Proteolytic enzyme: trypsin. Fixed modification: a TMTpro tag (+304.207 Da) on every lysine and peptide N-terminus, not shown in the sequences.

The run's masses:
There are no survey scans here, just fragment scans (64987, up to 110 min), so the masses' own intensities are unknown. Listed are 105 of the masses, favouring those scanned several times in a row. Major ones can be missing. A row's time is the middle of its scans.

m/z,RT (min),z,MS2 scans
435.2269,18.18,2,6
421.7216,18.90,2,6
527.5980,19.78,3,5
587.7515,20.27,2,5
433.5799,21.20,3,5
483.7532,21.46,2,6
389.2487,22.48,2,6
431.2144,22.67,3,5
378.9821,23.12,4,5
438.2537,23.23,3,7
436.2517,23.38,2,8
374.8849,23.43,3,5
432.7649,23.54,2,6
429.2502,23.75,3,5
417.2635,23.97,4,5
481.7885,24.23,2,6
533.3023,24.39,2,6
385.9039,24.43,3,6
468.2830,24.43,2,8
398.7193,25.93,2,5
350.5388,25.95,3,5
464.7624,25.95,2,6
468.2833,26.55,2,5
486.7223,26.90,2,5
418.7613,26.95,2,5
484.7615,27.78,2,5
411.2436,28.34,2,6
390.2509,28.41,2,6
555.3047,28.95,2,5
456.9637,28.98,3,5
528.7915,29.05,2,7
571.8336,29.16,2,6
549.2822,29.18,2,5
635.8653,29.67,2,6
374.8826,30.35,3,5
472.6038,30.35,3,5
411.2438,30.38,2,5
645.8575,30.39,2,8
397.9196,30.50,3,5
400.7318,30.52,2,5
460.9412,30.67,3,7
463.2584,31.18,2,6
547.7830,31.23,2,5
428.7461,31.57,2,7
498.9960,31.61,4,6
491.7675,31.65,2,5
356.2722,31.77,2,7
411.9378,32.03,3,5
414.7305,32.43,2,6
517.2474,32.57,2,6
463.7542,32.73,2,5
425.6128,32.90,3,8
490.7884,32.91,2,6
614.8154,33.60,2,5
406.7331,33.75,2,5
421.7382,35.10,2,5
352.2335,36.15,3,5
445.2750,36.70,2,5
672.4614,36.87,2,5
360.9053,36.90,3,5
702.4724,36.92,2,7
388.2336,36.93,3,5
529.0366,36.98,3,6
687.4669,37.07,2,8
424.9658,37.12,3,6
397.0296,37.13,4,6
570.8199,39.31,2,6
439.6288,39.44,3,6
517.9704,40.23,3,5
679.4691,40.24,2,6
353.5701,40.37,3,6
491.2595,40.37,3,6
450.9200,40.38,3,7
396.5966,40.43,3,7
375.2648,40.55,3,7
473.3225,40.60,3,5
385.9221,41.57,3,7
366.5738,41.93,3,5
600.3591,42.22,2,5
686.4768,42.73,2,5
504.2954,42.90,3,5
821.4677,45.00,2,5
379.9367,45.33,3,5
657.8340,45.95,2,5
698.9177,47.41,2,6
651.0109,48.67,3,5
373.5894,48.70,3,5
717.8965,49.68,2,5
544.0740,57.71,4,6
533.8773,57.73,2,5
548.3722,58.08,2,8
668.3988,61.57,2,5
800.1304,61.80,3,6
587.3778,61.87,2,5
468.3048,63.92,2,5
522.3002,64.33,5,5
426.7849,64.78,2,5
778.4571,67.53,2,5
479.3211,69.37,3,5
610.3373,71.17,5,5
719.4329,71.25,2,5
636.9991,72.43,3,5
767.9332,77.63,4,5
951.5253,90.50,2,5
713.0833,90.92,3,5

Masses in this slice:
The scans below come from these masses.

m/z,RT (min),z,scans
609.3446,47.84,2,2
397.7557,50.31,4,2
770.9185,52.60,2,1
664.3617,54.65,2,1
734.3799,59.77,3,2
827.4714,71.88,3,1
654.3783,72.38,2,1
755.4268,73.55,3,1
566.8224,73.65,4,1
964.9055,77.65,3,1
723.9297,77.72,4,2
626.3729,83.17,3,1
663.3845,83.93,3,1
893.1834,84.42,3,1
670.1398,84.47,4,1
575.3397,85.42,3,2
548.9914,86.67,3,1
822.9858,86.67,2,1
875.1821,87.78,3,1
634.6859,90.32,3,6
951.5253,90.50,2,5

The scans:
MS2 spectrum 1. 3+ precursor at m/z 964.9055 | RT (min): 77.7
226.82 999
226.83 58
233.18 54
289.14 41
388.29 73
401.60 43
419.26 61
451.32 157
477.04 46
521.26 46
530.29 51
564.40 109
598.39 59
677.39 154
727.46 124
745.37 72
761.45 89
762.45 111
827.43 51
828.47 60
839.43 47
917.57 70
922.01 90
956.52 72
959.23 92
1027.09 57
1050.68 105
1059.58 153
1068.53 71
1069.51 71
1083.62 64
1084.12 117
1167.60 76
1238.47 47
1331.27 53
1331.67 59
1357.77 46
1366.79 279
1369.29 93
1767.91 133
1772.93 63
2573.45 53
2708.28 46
Top candidate: TRDPAVDKYSTPLLYLK
Estimated probability: 90%
Labelled peaks: 451.32 [y1] | 564.40 [y2] | 727.46 [y3] | 917.57 [y10(2+)] | 677.39 [b3] | 1059.58 [b7] | 530.29 [b7(2+)] | 922.01 [b11(2+)] | 1027.09 [b13(2+)] | 1083.62 [b14(2+)] | 959.23 [precursor-17(3+)] | 1084.12 [b14(2+) 13C]

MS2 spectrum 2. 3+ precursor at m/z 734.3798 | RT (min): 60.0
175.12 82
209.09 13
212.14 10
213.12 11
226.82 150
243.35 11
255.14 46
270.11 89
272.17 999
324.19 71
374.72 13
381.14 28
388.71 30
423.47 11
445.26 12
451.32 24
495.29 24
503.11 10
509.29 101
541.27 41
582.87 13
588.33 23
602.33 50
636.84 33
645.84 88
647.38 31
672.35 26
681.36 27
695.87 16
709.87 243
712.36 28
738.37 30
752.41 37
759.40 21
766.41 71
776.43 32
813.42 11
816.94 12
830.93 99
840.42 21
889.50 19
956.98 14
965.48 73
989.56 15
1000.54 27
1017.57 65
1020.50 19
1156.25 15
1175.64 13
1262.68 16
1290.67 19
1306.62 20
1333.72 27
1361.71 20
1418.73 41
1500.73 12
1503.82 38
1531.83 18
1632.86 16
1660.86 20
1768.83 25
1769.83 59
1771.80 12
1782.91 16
Top candidate: RADQ[Deamidated]IQWSAGIEPGDPR
Estimated probability: 99%
Labelled peaks: 175.12 [y1] | 272.17 [y2] | 541.27 [y5] | 840.42 [y8] | 647.38 [b3] | 324.19 [b3(2+)] | 776.43 [b4] | 388.71 [b4(2+)] | 889.50 [b5] | 445.26 [b5(2+)] | 1017.57 [b6] | 509.29 [b6(2+)] | 602.33 [b7(2+)] | 1290.67 [b8] | 645.84 [b8(2+)] | 1361.71 [b9] | 681.36 [b9(2+)] | 1418.73 [b10] | 709.87 [b10(2+)] | 1531.83 [b11] | 766.41 [b11(2+)] | 1660.86 [b12] | 830.93 [b12(2+)] | 965.48 [b15(2+)] | 255.14 [y2-17] | 759.40 [b4-17] | 1000.54 [b6-17] | 636.84 [b8-18(2+)] | 672.35 [b9-18(2+)] | 956.98 [b15-17(2+)] | 1262.68 [a8] | 1333.72 [a9] | 1503.82 [a11] | 1632.86 [a12] | 270.11 [internal-PGD]

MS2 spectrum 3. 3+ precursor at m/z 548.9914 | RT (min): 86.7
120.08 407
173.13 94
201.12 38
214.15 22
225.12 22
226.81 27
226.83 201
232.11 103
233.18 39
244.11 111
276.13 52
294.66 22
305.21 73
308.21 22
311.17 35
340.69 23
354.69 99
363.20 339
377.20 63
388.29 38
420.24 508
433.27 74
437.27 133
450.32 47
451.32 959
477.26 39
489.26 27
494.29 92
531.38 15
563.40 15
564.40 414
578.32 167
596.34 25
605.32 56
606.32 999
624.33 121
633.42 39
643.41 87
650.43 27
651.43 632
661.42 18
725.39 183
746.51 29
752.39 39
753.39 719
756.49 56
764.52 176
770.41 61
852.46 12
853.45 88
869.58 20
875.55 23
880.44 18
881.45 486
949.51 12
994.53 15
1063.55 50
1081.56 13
Top candidate: DWFQLSLK
Estimated probability: 99%
Labelled peaks: 451.32 [y1] | 564.40 [y2] | 651.43 [y3] | 764.52 [y4] | 420.24 [b1] | 606.32 [b2] | 753.39 [b3] | 881.45 [b4] | 994.53 [b5] | 1081.56 [b6] | 633.42 [y3-18] | 746.51 [y4-18] | 875.55 [y5-17] | 1063.55 [b6-18] | 578.32 [a2] | 725.39 [a3] | 853.45 [a4] | 173.13 [internal-LS-28] | 201.12 [internal-LS] | 276.13 [internal-FQ] | 120.08 [immonium F] | 305.21 [cleaved tag]

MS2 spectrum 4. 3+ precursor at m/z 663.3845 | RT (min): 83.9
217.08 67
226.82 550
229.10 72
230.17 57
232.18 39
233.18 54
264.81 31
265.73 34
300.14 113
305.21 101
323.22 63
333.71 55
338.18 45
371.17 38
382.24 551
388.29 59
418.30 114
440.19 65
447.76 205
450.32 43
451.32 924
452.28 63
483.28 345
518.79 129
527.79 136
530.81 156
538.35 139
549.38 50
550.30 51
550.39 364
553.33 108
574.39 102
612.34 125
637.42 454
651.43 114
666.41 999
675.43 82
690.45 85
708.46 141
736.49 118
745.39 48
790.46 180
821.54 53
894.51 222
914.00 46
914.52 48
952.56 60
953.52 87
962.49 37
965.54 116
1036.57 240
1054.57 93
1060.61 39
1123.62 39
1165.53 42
Top candidate: FTLPMAASEVSVK
Estimated probability: 99%
Labelled peaks: 451.32 [y1] | 550.39 [y2] | 637.42 [y3] | 736.49 [y4] | 952.56 [y6] | 452.28 [b1] | 553.33 [b2] | 666.41 [b3] | 894.51 [b5] | 965.54 [b6] | 1123.62 [b8] | 217.08 [internal-SE] | 229.10 [internal-PM] | 300.14 [internal-PMA] | 371.17 [internal-PMAA] | 305.21 [cleaved tag]

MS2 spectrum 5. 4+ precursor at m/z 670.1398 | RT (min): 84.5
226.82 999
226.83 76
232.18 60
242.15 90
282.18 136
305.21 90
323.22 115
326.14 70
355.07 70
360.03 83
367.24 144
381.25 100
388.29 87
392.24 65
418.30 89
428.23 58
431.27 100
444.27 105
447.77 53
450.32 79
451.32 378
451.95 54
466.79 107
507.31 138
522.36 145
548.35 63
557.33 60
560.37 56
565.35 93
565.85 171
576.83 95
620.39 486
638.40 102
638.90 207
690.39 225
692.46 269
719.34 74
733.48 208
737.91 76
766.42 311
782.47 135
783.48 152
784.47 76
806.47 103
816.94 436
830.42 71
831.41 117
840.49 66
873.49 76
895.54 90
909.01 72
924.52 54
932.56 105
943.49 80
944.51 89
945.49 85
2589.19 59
Top candidate: TTLLQAITGVNADRLPEEK
Estimated probability: 99%
Labelled peaks: 451.32 [y1] | 806.47 [y4] | 737.91 [y10(2+)] | 766.42 [y11(2+)] | 816.94 [y12(2+)] | 873.49 [y13(2+)] | 909.01 [y14(2+)] | 507.31 [b2] | 620.39 [b3] | 733.48 [b4] | 932.56 [b6] | 367.24 [internal-RLP] | 305.21 [cleaved tag]

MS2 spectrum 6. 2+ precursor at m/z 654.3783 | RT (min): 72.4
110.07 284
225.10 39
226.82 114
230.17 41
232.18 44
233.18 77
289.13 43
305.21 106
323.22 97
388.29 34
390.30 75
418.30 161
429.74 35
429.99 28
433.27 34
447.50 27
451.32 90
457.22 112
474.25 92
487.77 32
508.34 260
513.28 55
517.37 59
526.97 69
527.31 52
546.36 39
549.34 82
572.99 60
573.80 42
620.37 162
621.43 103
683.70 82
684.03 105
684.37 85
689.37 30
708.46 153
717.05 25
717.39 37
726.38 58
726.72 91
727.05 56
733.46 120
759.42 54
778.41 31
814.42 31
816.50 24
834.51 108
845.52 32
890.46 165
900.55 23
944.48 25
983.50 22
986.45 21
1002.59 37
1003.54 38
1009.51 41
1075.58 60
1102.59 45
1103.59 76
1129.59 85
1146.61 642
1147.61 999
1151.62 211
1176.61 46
Top candidate: LMAITPAMR
Estimated probability: 99%
Labelled peaks: 474.25 [y4] | 759.42 [y7] | 890.46 [y8] | 418.30 [b1] | 549.34 [b2] | 620.37 [b3] | 733.46 [b4] | 834.51 [b5] | 1002.59 [b7] | 289.13 [y2-17] | 457.22 [y4-17] | 816.50 [b5-18] | 390.30 [a1] | 305.21 [cleaved tag]

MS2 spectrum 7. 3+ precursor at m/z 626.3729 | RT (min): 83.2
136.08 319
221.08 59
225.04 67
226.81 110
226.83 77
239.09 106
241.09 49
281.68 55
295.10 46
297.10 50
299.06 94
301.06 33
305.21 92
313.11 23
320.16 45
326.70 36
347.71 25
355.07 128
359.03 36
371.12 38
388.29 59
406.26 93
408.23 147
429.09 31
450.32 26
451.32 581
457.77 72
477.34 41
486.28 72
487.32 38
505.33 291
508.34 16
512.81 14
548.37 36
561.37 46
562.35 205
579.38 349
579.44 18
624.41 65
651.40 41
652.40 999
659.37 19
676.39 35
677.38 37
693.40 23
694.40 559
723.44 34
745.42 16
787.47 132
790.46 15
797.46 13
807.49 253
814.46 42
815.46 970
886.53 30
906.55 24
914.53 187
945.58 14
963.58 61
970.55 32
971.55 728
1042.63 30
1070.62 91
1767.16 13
Top candidate: TVFYVGVLDQK
Estimated probability: 99%
Labelled peaks: 451.32 [y1] | 579.38 [y2] | 694.40 [y3] | 347.71 [y3(2+)] | 807.49 [y4] | 906.55 [y5] | 963.58 [y6] | 406.26 [b1] | 505.33 [b2] | 652.40 [b3] | 815.46 [b4] | 914.53 [b5] | 971.55 [b6] | 1070.62 [b7] | 561.37 [y2-18] | 562.35 [y2-17] | 281.68 [y2-17(2+)] | 676.39 [y3-18] | 677.38 [y3-17] | 790.46 [y4-17] | 487.32 [b2-18] | 797.46 [b4-18] | 477.34 [a2] | 624.41 [a3] | 787.47 [a4] | 886.53 [a5] | 1042.63 [a7] | 320.16 [internal-YVG] | 136.08 [immonium Y] | 305.21 [cleaved tag]

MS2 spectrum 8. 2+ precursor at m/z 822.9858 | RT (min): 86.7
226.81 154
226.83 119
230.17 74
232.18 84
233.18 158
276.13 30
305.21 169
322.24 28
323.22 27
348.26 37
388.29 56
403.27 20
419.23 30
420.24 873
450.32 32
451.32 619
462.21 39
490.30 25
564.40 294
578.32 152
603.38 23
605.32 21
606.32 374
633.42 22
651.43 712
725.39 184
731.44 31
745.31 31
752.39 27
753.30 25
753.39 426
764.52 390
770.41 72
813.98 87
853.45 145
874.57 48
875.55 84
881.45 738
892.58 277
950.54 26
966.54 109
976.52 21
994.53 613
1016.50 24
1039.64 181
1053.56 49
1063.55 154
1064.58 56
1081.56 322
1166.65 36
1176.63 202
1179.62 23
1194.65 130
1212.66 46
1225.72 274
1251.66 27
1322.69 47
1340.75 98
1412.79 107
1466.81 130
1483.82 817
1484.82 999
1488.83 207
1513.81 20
Same neutral mass as scan 3, in a different charge state and at about the same time. Recurring here: that scan's b3, b4, b5, b6, y1, y2, y3 and y4.
Top candidate: DWFQLSLK
Estimated probability: 99%
Labelled peaks: 451.32 [y1] | 564.40 [y2] | 651.43 [y3] | 764.52 [y4] | 892.58 [y5] | 1039.64 [y6] | 1225.72 [y7] | 420.24 [b1] | 606.32 [b2] | 753.39 [b3] | 881.45 [b4] | 994.53 [b5] | 1081.56 [b6] | 1194.65 [b7] | 633.42 [y3-18] | 874.57 [y5-18] | 875.55 [y5-17] | 976.52 [b5-18] | 1063.55 [b6-18] | 1176.63 [b7-18] | 578.32 [a2] | 725.39 [a3] | 853.45 [a4] | 966.54 [a5] | 1053.56 [a6] | 1166.65 [a7] | 813.98 [precursor-18(2+)] | 276.13 [internal-FQ] | 462.21 [internal-WFQ] | 305.21 [cleaved tag]

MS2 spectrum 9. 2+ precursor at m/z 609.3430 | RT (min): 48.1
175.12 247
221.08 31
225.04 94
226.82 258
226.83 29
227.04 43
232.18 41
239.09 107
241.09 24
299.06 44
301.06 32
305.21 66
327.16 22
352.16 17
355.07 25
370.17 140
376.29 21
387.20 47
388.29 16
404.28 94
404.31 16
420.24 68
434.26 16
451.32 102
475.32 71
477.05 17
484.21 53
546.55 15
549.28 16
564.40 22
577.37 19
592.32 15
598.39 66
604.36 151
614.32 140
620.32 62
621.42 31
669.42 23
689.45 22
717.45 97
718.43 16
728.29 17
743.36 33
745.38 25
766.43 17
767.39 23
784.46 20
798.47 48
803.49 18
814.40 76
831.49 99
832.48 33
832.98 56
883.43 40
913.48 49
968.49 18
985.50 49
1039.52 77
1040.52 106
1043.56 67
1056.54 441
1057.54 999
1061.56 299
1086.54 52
Top candidate: VAELNPDR
Estimated probability: 99%
Labelled peaks: 175.12 [y1] | 387.20 [y3] | 614.32 [y5] | 743.36 [y6] | 814.40 [y7] | 404.28 [b1] | 475.32 [b2] | 604.36 [b3] | 717.45 [b4] | 831.49 [b5] | 370.17 [y3-17] | 484.21 [y4-17] | 376.29 [a1] | 689.45 [a4] | 803.49 [a5] | 305.21 [cleaved tag]

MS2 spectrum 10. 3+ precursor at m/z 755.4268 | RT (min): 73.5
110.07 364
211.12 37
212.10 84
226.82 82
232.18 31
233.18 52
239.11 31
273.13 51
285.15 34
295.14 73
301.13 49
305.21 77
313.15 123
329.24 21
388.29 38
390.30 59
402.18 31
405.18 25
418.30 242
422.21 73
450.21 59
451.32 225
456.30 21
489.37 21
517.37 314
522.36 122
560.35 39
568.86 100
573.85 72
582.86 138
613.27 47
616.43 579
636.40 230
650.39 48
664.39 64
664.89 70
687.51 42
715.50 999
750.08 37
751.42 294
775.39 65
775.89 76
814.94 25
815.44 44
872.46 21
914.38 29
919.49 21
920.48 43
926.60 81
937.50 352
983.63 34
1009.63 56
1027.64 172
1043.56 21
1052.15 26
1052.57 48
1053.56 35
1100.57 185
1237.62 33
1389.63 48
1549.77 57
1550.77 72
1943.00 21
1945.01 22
Top candidate: LVVVPNTHYWDNAK
Estimated probability: 99%
Labelled peaks: 451.32 [y1] | 522.36 [y2] | 636.40 [y3] | 751.42 [y4] | 937.50 [y5] | 1100.57 [y6] | 1237.62 [y7] | 1549.77 [y10] | 775.39 [y10(2+)] | 418.30 [b1] | 517.37 [b2] | 616.43 [b3] | 715.50 [b4] | 926.60 [b6] | 1027.64 [b7] | 582.86 [b8(2+)] | 664.39 [b9(2+)] | 814.94 [b11(2+)] | 919.49 [y5-18] | 920.48 [y5-17] | 1009.63 [b7-18] | 573.85 [b8-18(2+)] | 390.30 [a1] | 489.37 [a2] | 687.51 [a4] | 211.12 [internal-TH-28] | 212.10 [internal-PN] | 239.11 [internal-TH] | 273.13 [internal-HY-28] | 295.14 [internal-PNT-18] | 301.13 [internal-HY] | 313.15 [internal-PNT] | 402.18 [internal-THY] | 450.21 [internal-PNTH] | 613.27 [internal-PNTHY] | 110.07 [immonium H] | 305.21 [cleaved tag] | 664.89 [b9(2+) 13C] | 775.89 [y10(2+) 13C] | 815.44 [b11(2+) 13C] | 1550.77 [y10 13C]

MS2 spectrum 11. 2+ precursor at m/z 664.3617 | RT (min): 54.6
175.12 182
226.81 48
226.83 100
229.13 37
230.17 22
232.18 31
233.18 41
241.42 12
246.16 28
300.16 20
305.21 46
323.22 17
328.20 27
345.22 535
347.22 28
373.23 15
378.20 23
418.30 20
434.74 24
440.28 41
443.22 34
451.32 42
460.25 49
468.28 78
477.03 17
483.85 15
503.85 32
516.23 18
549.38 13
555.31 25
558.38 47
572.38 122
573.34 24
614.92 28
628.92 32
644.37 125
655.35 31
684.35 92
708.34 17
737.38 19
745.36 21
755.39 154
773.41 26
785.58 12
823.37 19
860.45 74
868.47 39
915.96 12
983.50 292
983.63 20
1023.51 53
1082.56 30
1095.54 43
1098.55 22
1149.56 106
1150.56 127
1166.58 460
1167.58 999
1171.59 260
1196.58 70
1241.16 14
Top candidate: YSEALDVAR
Estimated probability: 99%
Labelled peaks: 175.12 [y1] | 246.16 [y2] | 345.22 [y3] | 460.25 [y4] | 573.34 [y5] | 644.37 [y6] | 773.41 [y7] | 860.45 [y8] | 468.28 [b1] | 555.31 [b2] | 684.35 [b3] | 755.39 [b4] | 868.47 [b5] | 983.50 [b6] | 1082.56 [b7] | 229.13 [y2-17] | 328.20 [y3-17] | 443.22 [y4-17] | 737.38 [b4-18] | 440.28 [a1] | 655.35 [precursor-18(2+)] | 300.16 [internal-ALD] | 305.21 [cleaved tag]

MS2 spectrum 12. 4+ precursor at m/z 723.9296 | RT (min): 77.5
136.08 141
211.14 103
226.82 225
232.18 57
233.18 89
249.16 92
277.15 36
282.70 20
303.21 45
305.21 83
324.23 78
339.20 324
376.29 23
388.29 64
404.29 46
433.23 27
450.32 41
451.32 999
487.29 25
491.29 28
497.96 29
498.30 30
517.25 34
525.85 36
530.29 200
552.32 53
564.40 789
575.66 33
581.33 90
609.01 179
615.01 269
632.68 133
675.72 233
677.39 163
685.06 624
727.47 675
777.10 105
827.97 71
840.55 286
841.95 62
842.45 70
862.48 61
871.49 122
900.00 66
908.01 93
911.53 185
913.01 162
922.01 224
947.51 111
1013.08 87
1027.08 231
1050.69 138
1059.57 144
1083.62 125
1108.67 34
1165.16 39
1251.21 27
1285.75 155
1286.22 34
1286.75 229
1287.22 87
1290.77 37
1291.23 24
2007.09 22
The same neutral mass as scan 1, at another charge and at about the same time. Shared peaks include scan 1's b7, b7(2+), b11(2+), b13(2+), b14(2+), y1, y2 and y3.
Top candidate: TRDPAVDKYSTPLLYLK
Estimated probability: 99%
Labelled peaks: 451.32 [y1] | 564.40 [y2] | 282.70 [y2(2+)] | 727.47 [y3] | 840.55 [y4] | 1050.69 [y6] | 525.85 [y6(2+)] | 1108.67 [y14(2+)] | 677.39 [b3] | 339.20 [b3(2+)] | 1059.57 [b7] | 530.29 [b7(2+)] | 497.96 [b8(3+)] | 827.97 [b9(2+)] | 552.32 [b9(3+)] | 871.49 [b10(2+)] | 581.33 [b10(3+)] | 922.01 [b11(2+)] | 615.01 [b11(3+)] | 1027.08 [b13(2+)] | 685.06 [b13(3+)] | 1083.62 [b14(2+)] | 1165.16 [b15(2+)] | 777.10 [b15(3+)] | 862.48 [b10-18(2+)] | 913.01 [b11-18(2+)] | 211.14 [internal-PL] | 249.16 [internal-LY-28] | 277.15 [internal-LY] | 324.23 [internal-PLL] | 487.29 [internal-PLLY] | 136.08 [immonium Y] | 305.21 [cleaved tag] | 498.30 [b8(3+) 13C]

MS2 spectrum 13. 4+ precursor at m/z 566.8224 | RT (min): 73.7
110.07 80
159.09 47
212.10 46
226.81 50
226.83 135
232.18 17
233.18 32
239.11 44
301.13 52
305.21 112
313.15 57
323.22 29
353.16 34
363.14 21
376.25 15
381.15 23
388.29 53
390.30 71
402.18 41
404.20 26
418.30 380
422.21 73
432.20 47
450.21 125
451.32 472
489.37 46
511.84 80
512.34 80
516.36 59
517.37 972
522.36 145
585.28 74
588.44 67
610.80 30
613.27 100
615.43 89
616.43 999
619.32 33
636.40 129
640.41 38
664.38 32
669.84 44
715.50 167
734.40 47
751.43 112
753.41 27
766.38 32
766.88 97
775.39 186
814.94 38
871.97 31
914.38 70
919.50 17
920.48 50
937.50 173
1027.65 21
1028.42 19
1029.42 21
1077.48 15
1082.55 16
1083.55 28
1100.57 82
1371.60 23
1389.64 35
The same neutral mass as scan 10, in a different charge state and at about the same time. Recurring here: that scan's b11(2+), y1, y2, y3, y4, y5, y6 and y10(2+).
Top candidate: LVVVPNTHYWDNAK
Estimated probability: 99%
Labelled peaks: 451.32 [y1] | 522.36 [y2] | 636.40 [y3] | 751.43 [y4] | 937.50 [y5] | 1100.57 [y6] | 619.32 [y7(2+)] | 669.84 [y8(2+)] | 775.39 [y10(2+)] | 418.30 [b1] | 517.37 [b2] | 616.43 [b3] | 715.50 [b4] | 1027.65 [b7] | 664.38 [b9(2+)] | 814.94 [b11(2+)] | 871.97 [b12(2+)] | 734.40 [y4-17] | 919.50 [y5-18] | 920.48 [y5-17] | 1082.55 [y6-18] | 1083.55 [y6-17] | 610.80 [y7-17(2+)] | 766.38 [y10-18(2+)] | 766.88 [y10-17(2+)] | 390.30 [a1] | 489.37 [a2] | 588.44 [a3] | 212.10 [internal-PN] | 239.11 [internal-TH] | 301.13 [internal-HY] | 313.15 [internal-PNT] | 353.16 [internal-NTH] | 402.18 [internal-THY] | 450.21 [internal-PNTH] | 613.27 [internal-PNTHY] | 110.07 [immonium H] | 159.09 [immonium W] | 305.21 [cleaved tag]

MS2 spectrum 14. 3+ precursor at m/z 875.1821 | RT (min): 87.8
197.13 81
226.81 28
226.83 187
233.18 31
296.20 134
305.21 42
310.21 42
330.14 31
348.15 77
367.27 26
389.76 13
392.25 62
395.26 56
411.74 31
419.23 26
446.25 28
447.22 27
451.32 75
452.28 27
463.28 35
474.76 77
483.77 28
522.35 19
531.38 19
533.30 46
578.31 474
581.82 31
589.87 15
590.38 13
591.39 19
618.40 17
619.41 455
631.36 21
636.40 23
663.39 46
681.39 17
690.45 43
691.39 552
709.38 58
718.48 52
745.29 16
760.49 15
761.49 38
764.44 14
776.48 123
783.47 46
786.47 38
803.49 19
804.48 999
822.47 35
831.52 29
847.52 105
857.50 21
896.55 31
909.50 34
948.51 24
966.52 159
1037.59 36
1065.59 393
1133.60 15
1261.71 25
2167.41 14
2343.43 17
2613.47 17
Top candidate: FQELSGVPVVVVPSYVPAK
Estimated probability: 99%
Labelled peaks: 451.32 [y1] | 522.35 [y2] | 619.41 [y3] | 310.21 [y3(2+)] | 718.48 [y4] | 452.28 [b1] | 709.38 [b3] | 822.47 [b4] | 909.50 [b5] | 966.52 [b6] | 1065.59 [b7] | 1261.71 [b9] | 948.51 [b6-18] | 681.39 [a3] | 1037.59 [a7] | 296.20 [internal-VPV] | 330.14 [internal-PSY-18] | 348.15 [internal-PSY] | 395.26 [internal-VPVV] | 447.22 [internal-VPSY] | 591.39 [internal-PVVVVP] | 305.21 [cleaved tag]

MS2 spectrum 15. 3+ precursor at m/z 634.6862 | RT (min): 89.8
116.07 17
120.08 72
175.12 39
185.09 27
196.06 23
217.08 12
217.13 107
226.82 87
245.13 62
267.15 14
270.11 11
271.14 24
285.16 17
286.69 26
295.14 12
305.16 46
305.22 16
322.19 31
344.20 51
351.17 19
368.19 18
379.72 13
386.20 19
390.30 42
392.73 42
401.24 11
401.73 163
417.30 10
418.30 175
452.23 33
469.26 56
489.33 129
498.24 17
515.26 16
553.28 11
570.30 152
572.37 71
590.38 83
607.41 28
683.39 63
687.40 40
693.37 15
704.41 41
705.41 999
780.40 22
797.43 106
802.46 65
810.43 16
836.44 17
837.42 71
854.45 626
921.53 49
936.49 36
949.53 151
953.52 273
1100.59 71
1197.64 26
Top candidate: IATDPFVGNLTFFR
Estimated probability: 99%
Labelled peaks: 175.12 [y1] | 322.19 [y2] | 469.26 [y3] | 570.30 [y4] | 683.39 [y5] | 797.43 [y6] | 854.45 [y7] | 953.52 [y8] | 1100.59 [y9] | 1197.64 [y10] | 418.30 [b1] | 489.33 [b2] | 590.38 [b3] | 705.41 [b4] | 802.46 [b5] | 949.53 [b6] | 305.16 [y2-17] | 452.23 [y3-17] | 553.28 [y4-17] | 780.40 [y6-17] | 836.44 [y7-18] | 837.42 [y7-17] | 936.49 [y8-17] | 572.37 [b3-18] | 687.40 [b4-18] | 390.30 [a1] | 921.53 [a6] | 217.08 [internal-TD] | 217.13 [internal-PF-28] | 245.13 [internal-PF] | 267.15 [internal-FF-28] | 271.14 [internal-VGN] | 285.16 [internal-GNL] | 295.14 [internal-FF] | 386.20 [internal-GNLT] | 515.26 [internal-PFVGN] | 120.08 [immonium F] | 305.22 [cleaved tag]

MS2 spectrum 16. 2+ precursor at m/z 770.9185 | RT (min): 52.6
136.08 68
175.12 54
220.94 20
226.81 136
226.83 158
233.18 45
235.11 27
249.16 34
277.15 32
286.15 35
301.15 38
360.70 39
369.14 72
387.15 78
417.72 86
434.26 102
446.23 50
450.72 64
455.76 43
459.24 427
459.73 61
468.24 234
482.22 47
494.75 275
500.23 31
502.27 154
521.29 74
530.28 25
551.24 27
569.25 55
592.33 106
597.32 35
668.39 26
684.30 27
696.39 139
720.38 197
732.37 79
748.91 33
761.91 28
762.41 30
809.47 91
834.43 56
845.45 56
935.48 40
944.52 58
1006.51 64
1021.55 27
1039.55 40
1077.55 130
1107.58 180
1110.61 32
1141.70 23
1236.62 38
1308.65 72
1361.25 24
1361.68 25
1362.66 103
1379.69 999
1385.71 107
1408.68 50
Top candidate: EYVLTEAQQR
Estimated probability: 99%
Labelled peaks: 175.12 [y1] | 502.27 [y4] | 732.37 [y6] | 845.45 [y7] | 944.52 [y8] | 1107.58 [y9] | 434.26 [b1] | 597.32 [b2] | 696.39 [b3] | 809.47 [b4] | 1039.55 [b6] | 1110.61 [b7] | 286.15 [y2-17] | 1021.55 [b6-18] | 668.39 [a3] | 761.91 [precursor-18(2+)] | 762.41 [precursor-17(2+)] | 136.08 [immonium Y]

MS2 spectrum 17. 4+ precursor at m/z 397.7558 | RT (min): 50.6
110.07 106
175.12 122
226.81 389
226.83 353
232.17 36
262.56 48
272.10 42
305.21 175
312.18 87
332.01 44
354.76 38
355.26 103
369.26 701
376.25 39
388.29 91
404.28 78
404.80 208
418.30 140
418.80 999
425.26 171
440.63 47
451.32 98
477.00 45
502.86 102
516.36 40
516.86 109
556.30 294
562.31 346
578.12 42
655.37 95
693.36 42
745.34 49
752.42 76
Top candidate: KVPVMIHR
Estimated probability: 99%
Labelled peaks: 175.12 [y1] | 312.18 [y2] | 425.26 [y3] | 556.30 [y4] | 655.37 [y5] | 752.42 [y6] | 369.26 [b1(2+)] | 418.80 [b2(2+)] | 516.86 [b4(2+)] | 110.07 [immonium H] | 305.21 [cleaved tag]

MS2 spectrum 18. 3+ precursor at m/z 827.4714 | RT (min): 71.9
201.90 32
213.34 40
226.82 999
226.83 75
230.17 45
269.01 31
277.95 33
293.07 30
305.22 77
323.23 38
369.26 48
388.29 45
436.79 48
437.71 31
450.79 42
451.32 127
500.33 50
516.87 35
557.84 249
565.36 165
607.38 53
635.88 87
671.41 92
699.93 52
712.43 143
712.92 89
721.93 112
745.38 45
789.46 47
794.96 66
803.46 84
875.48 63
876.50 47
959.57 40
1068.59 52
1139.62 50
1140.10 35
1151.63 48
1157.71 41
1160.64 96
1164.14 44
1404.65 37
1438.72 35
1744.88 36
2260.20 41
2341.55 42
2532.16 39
Top candidate: KYVDVGATYYFNK
Estimated probability: 99%
Labelled peaks: 451.32 [y1] | 565.36 [y2] | 712.43 [y3] | 369.26 [b1(2+)] | 450.79 [b2(2+)] | 500.33 [b3(2+)] | 557.84 [b4(2+)] | 607.38 [b5(2+)] | 635.88 [b6(2+)] | 671.41 [b7(2+)] | 721.93 [b8(2+)] | 803.46 [b9(2+)] | 712.92 [b8-18(2+)] | 305.22 [cleaved tag]

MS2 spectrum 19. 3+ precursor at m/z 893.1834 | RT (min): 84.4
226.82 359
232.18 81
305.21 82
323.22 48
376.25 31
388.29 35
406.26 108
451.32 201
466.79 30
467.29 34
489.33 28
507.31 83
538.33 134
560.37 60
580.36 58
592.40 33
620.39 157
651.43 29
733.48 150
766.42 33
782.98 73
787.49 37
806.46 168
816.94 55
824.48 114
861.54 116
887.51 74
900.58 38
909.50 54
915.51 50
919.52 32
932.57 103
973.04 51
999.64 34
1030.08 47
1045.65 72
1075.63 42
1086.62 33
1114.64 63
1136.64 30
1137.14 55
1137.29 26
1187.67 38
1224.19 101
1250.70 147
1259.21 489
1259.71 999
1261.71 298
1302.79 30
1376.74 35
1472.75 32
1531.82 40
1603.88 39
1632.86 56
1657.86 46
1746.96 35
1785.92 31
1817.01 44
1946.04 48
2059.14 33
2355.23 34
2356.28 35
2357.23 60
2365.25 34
The same neutral mass as scan 5, at another charge and at about the same time. The peaks in common include scan 5's b2, b3, b4, b6, y1, y4, y11(2+) and y12(2+).
Top candidate: TTLLQAITGVNADRLPEEK
Estimated probability: 99%
Labelled peaks: 451.32 [y1] | 580.36 [y2] | 806.46 [y4] | 919.52 [y5] | 1075.63 [y6] | 538.33 [y6(2+)] | 1261.71 [y8] | 1531.82 [y11] | 766.42 [y11(2+)] | 1632.86 [y12] | 816.94 [y12(2+)] | 1817.01 [y14] | 973.04 [y15(2+)] | 1136.64 [y18(2+)] | 406.26 [b1] | 507.31 [b2] | 620.39 [b3] | 733.48 [b4] | 861.54 [b5] | 932.57 [b6] | 1045.65 [b7] | 1302.79 [b10] | 592.40 [a3] | 887.51 [precursor-17(3+)] | 305.21 [cleaved tag] | 1137.14 [y18(2+) 13C]

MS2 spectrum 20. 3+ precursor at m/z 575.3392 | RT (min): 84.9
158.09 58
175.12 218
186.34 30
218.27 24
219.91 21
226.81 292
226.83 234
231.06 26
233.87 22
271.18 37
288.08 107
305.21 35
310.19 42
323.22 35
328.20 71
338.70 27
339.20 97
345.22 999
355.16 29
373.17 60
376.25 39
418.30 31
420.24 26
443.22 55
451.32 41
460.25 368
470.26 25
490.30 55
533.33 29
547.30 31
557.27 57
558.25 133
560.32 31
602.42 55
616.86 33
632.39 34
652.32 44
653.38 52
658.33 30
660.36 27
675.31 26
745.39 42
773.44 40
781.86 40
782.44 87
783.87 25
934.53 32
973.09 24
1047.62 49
Top candidate: RTDIVETLFGIR
Estimated probability: 95%
Labelled peaks: 175.12 [y1] | 345.22 [y3] | 934.53 [y8] | 1047.62 [y9] | 339.20 [b3(2+)] | 560.32 [b7(2+)] | 616.86 [b8(2+)] | 158.09 [y1-17] | 271.18 [y2-17] | 328.20 [y3-17] | 660.36 [b3-17] | 773.44 [b4-17] | 305.21 [cleaved tag]

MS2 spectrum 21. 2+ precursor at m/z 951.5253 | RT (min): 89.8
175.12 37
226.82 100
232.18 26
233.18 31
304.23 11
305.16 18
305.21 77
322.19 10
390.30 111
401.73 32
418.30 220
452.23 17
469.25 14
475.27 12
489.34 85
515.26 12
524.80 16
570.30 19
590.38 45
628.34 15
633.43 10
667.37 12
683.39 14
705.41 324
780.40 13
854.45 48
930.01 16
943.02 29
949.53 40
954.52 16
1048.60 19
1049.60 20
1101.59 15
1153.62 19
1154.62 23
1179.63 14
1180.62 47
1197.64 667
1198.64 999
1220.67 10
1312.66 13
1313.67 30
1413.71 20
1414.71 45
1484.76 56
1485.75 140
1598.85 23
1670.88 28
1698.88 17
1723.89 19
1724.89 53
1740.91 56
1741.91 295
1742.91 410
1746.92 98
Same neutral mass as scan 15, at another charge and at about the same time. Recurring here: that scan's b6, y1, y2, y3, y4, y5, y7 and y10.
Top candidate: IATDPFVGNLTFFR
Estimated probability: 99%
Labelled peaks: 175.12 [y1] | 322.19 [y2] | 469.25 [y3] | 570.30 [y4] | 683.39 [y5] | 854.45 [y7] | 1197.64 [y10] | 1312.66 [y11] | 1413.71 [y12] | 1484.76 [y13] | 418.30 [b1] | 489.34 [b2] | 590.38 [b3] | 705.41 [b4] | 949.53 [b6] | 1048.60 [b7] | 305.16 [y2-17] | 452.23 [y3-17] | 780.40 [y6-17] | 1179.63 [y10-18] | 1180.62 [y10-17] | 390.30 [a1] | 943.02 [precursor-17(2+)] | 515.26 [internal-PFVGN] | 628.34 [internal-PFVGNL] | 305.21 [cleaved tag] | 1049.60 [b7 13C]

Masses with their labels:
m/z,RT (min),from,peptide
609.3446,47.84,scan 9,VAELNPDR
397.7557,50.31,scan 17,KVPVMIHR
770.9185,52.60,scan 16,EYVLTEAQQR
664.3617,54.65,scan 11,YSEALDVAR
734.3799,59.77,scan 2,RADQ[Deamidated]IQWSAGIEPGDPR
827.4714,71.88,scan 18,KYVDVGATYYFNK
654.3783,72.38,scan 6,LMAITPAMR
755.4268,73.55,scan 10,LVVVPNTHYWDNAK
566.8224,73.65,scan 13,LVVVPNTHYWDNAK
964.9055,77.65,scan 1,TRDPAVDKYSTPLLYLK
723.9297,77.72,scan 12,TRDPAVDKYSTPLLYLK
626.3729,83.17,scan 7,TVFYVGVLDQK
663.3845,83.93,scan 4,FTLPMAASEVSVK
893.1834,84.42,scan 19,TTLLQAITGVNADRLPEEK
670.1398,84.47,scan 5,TTLLQAITGVNADRLPEEK
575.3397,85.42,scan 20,RTDIVETLFGIR
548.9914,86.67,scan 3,DWFQLSLK
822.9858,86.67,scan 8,DWFQLSLK
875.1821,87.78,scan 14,FQELSGVPVVVVPSYVPAK
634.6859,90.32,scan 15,IATDPFVGNLTFFR
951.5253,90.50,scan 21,IATDPFVGNLTFFR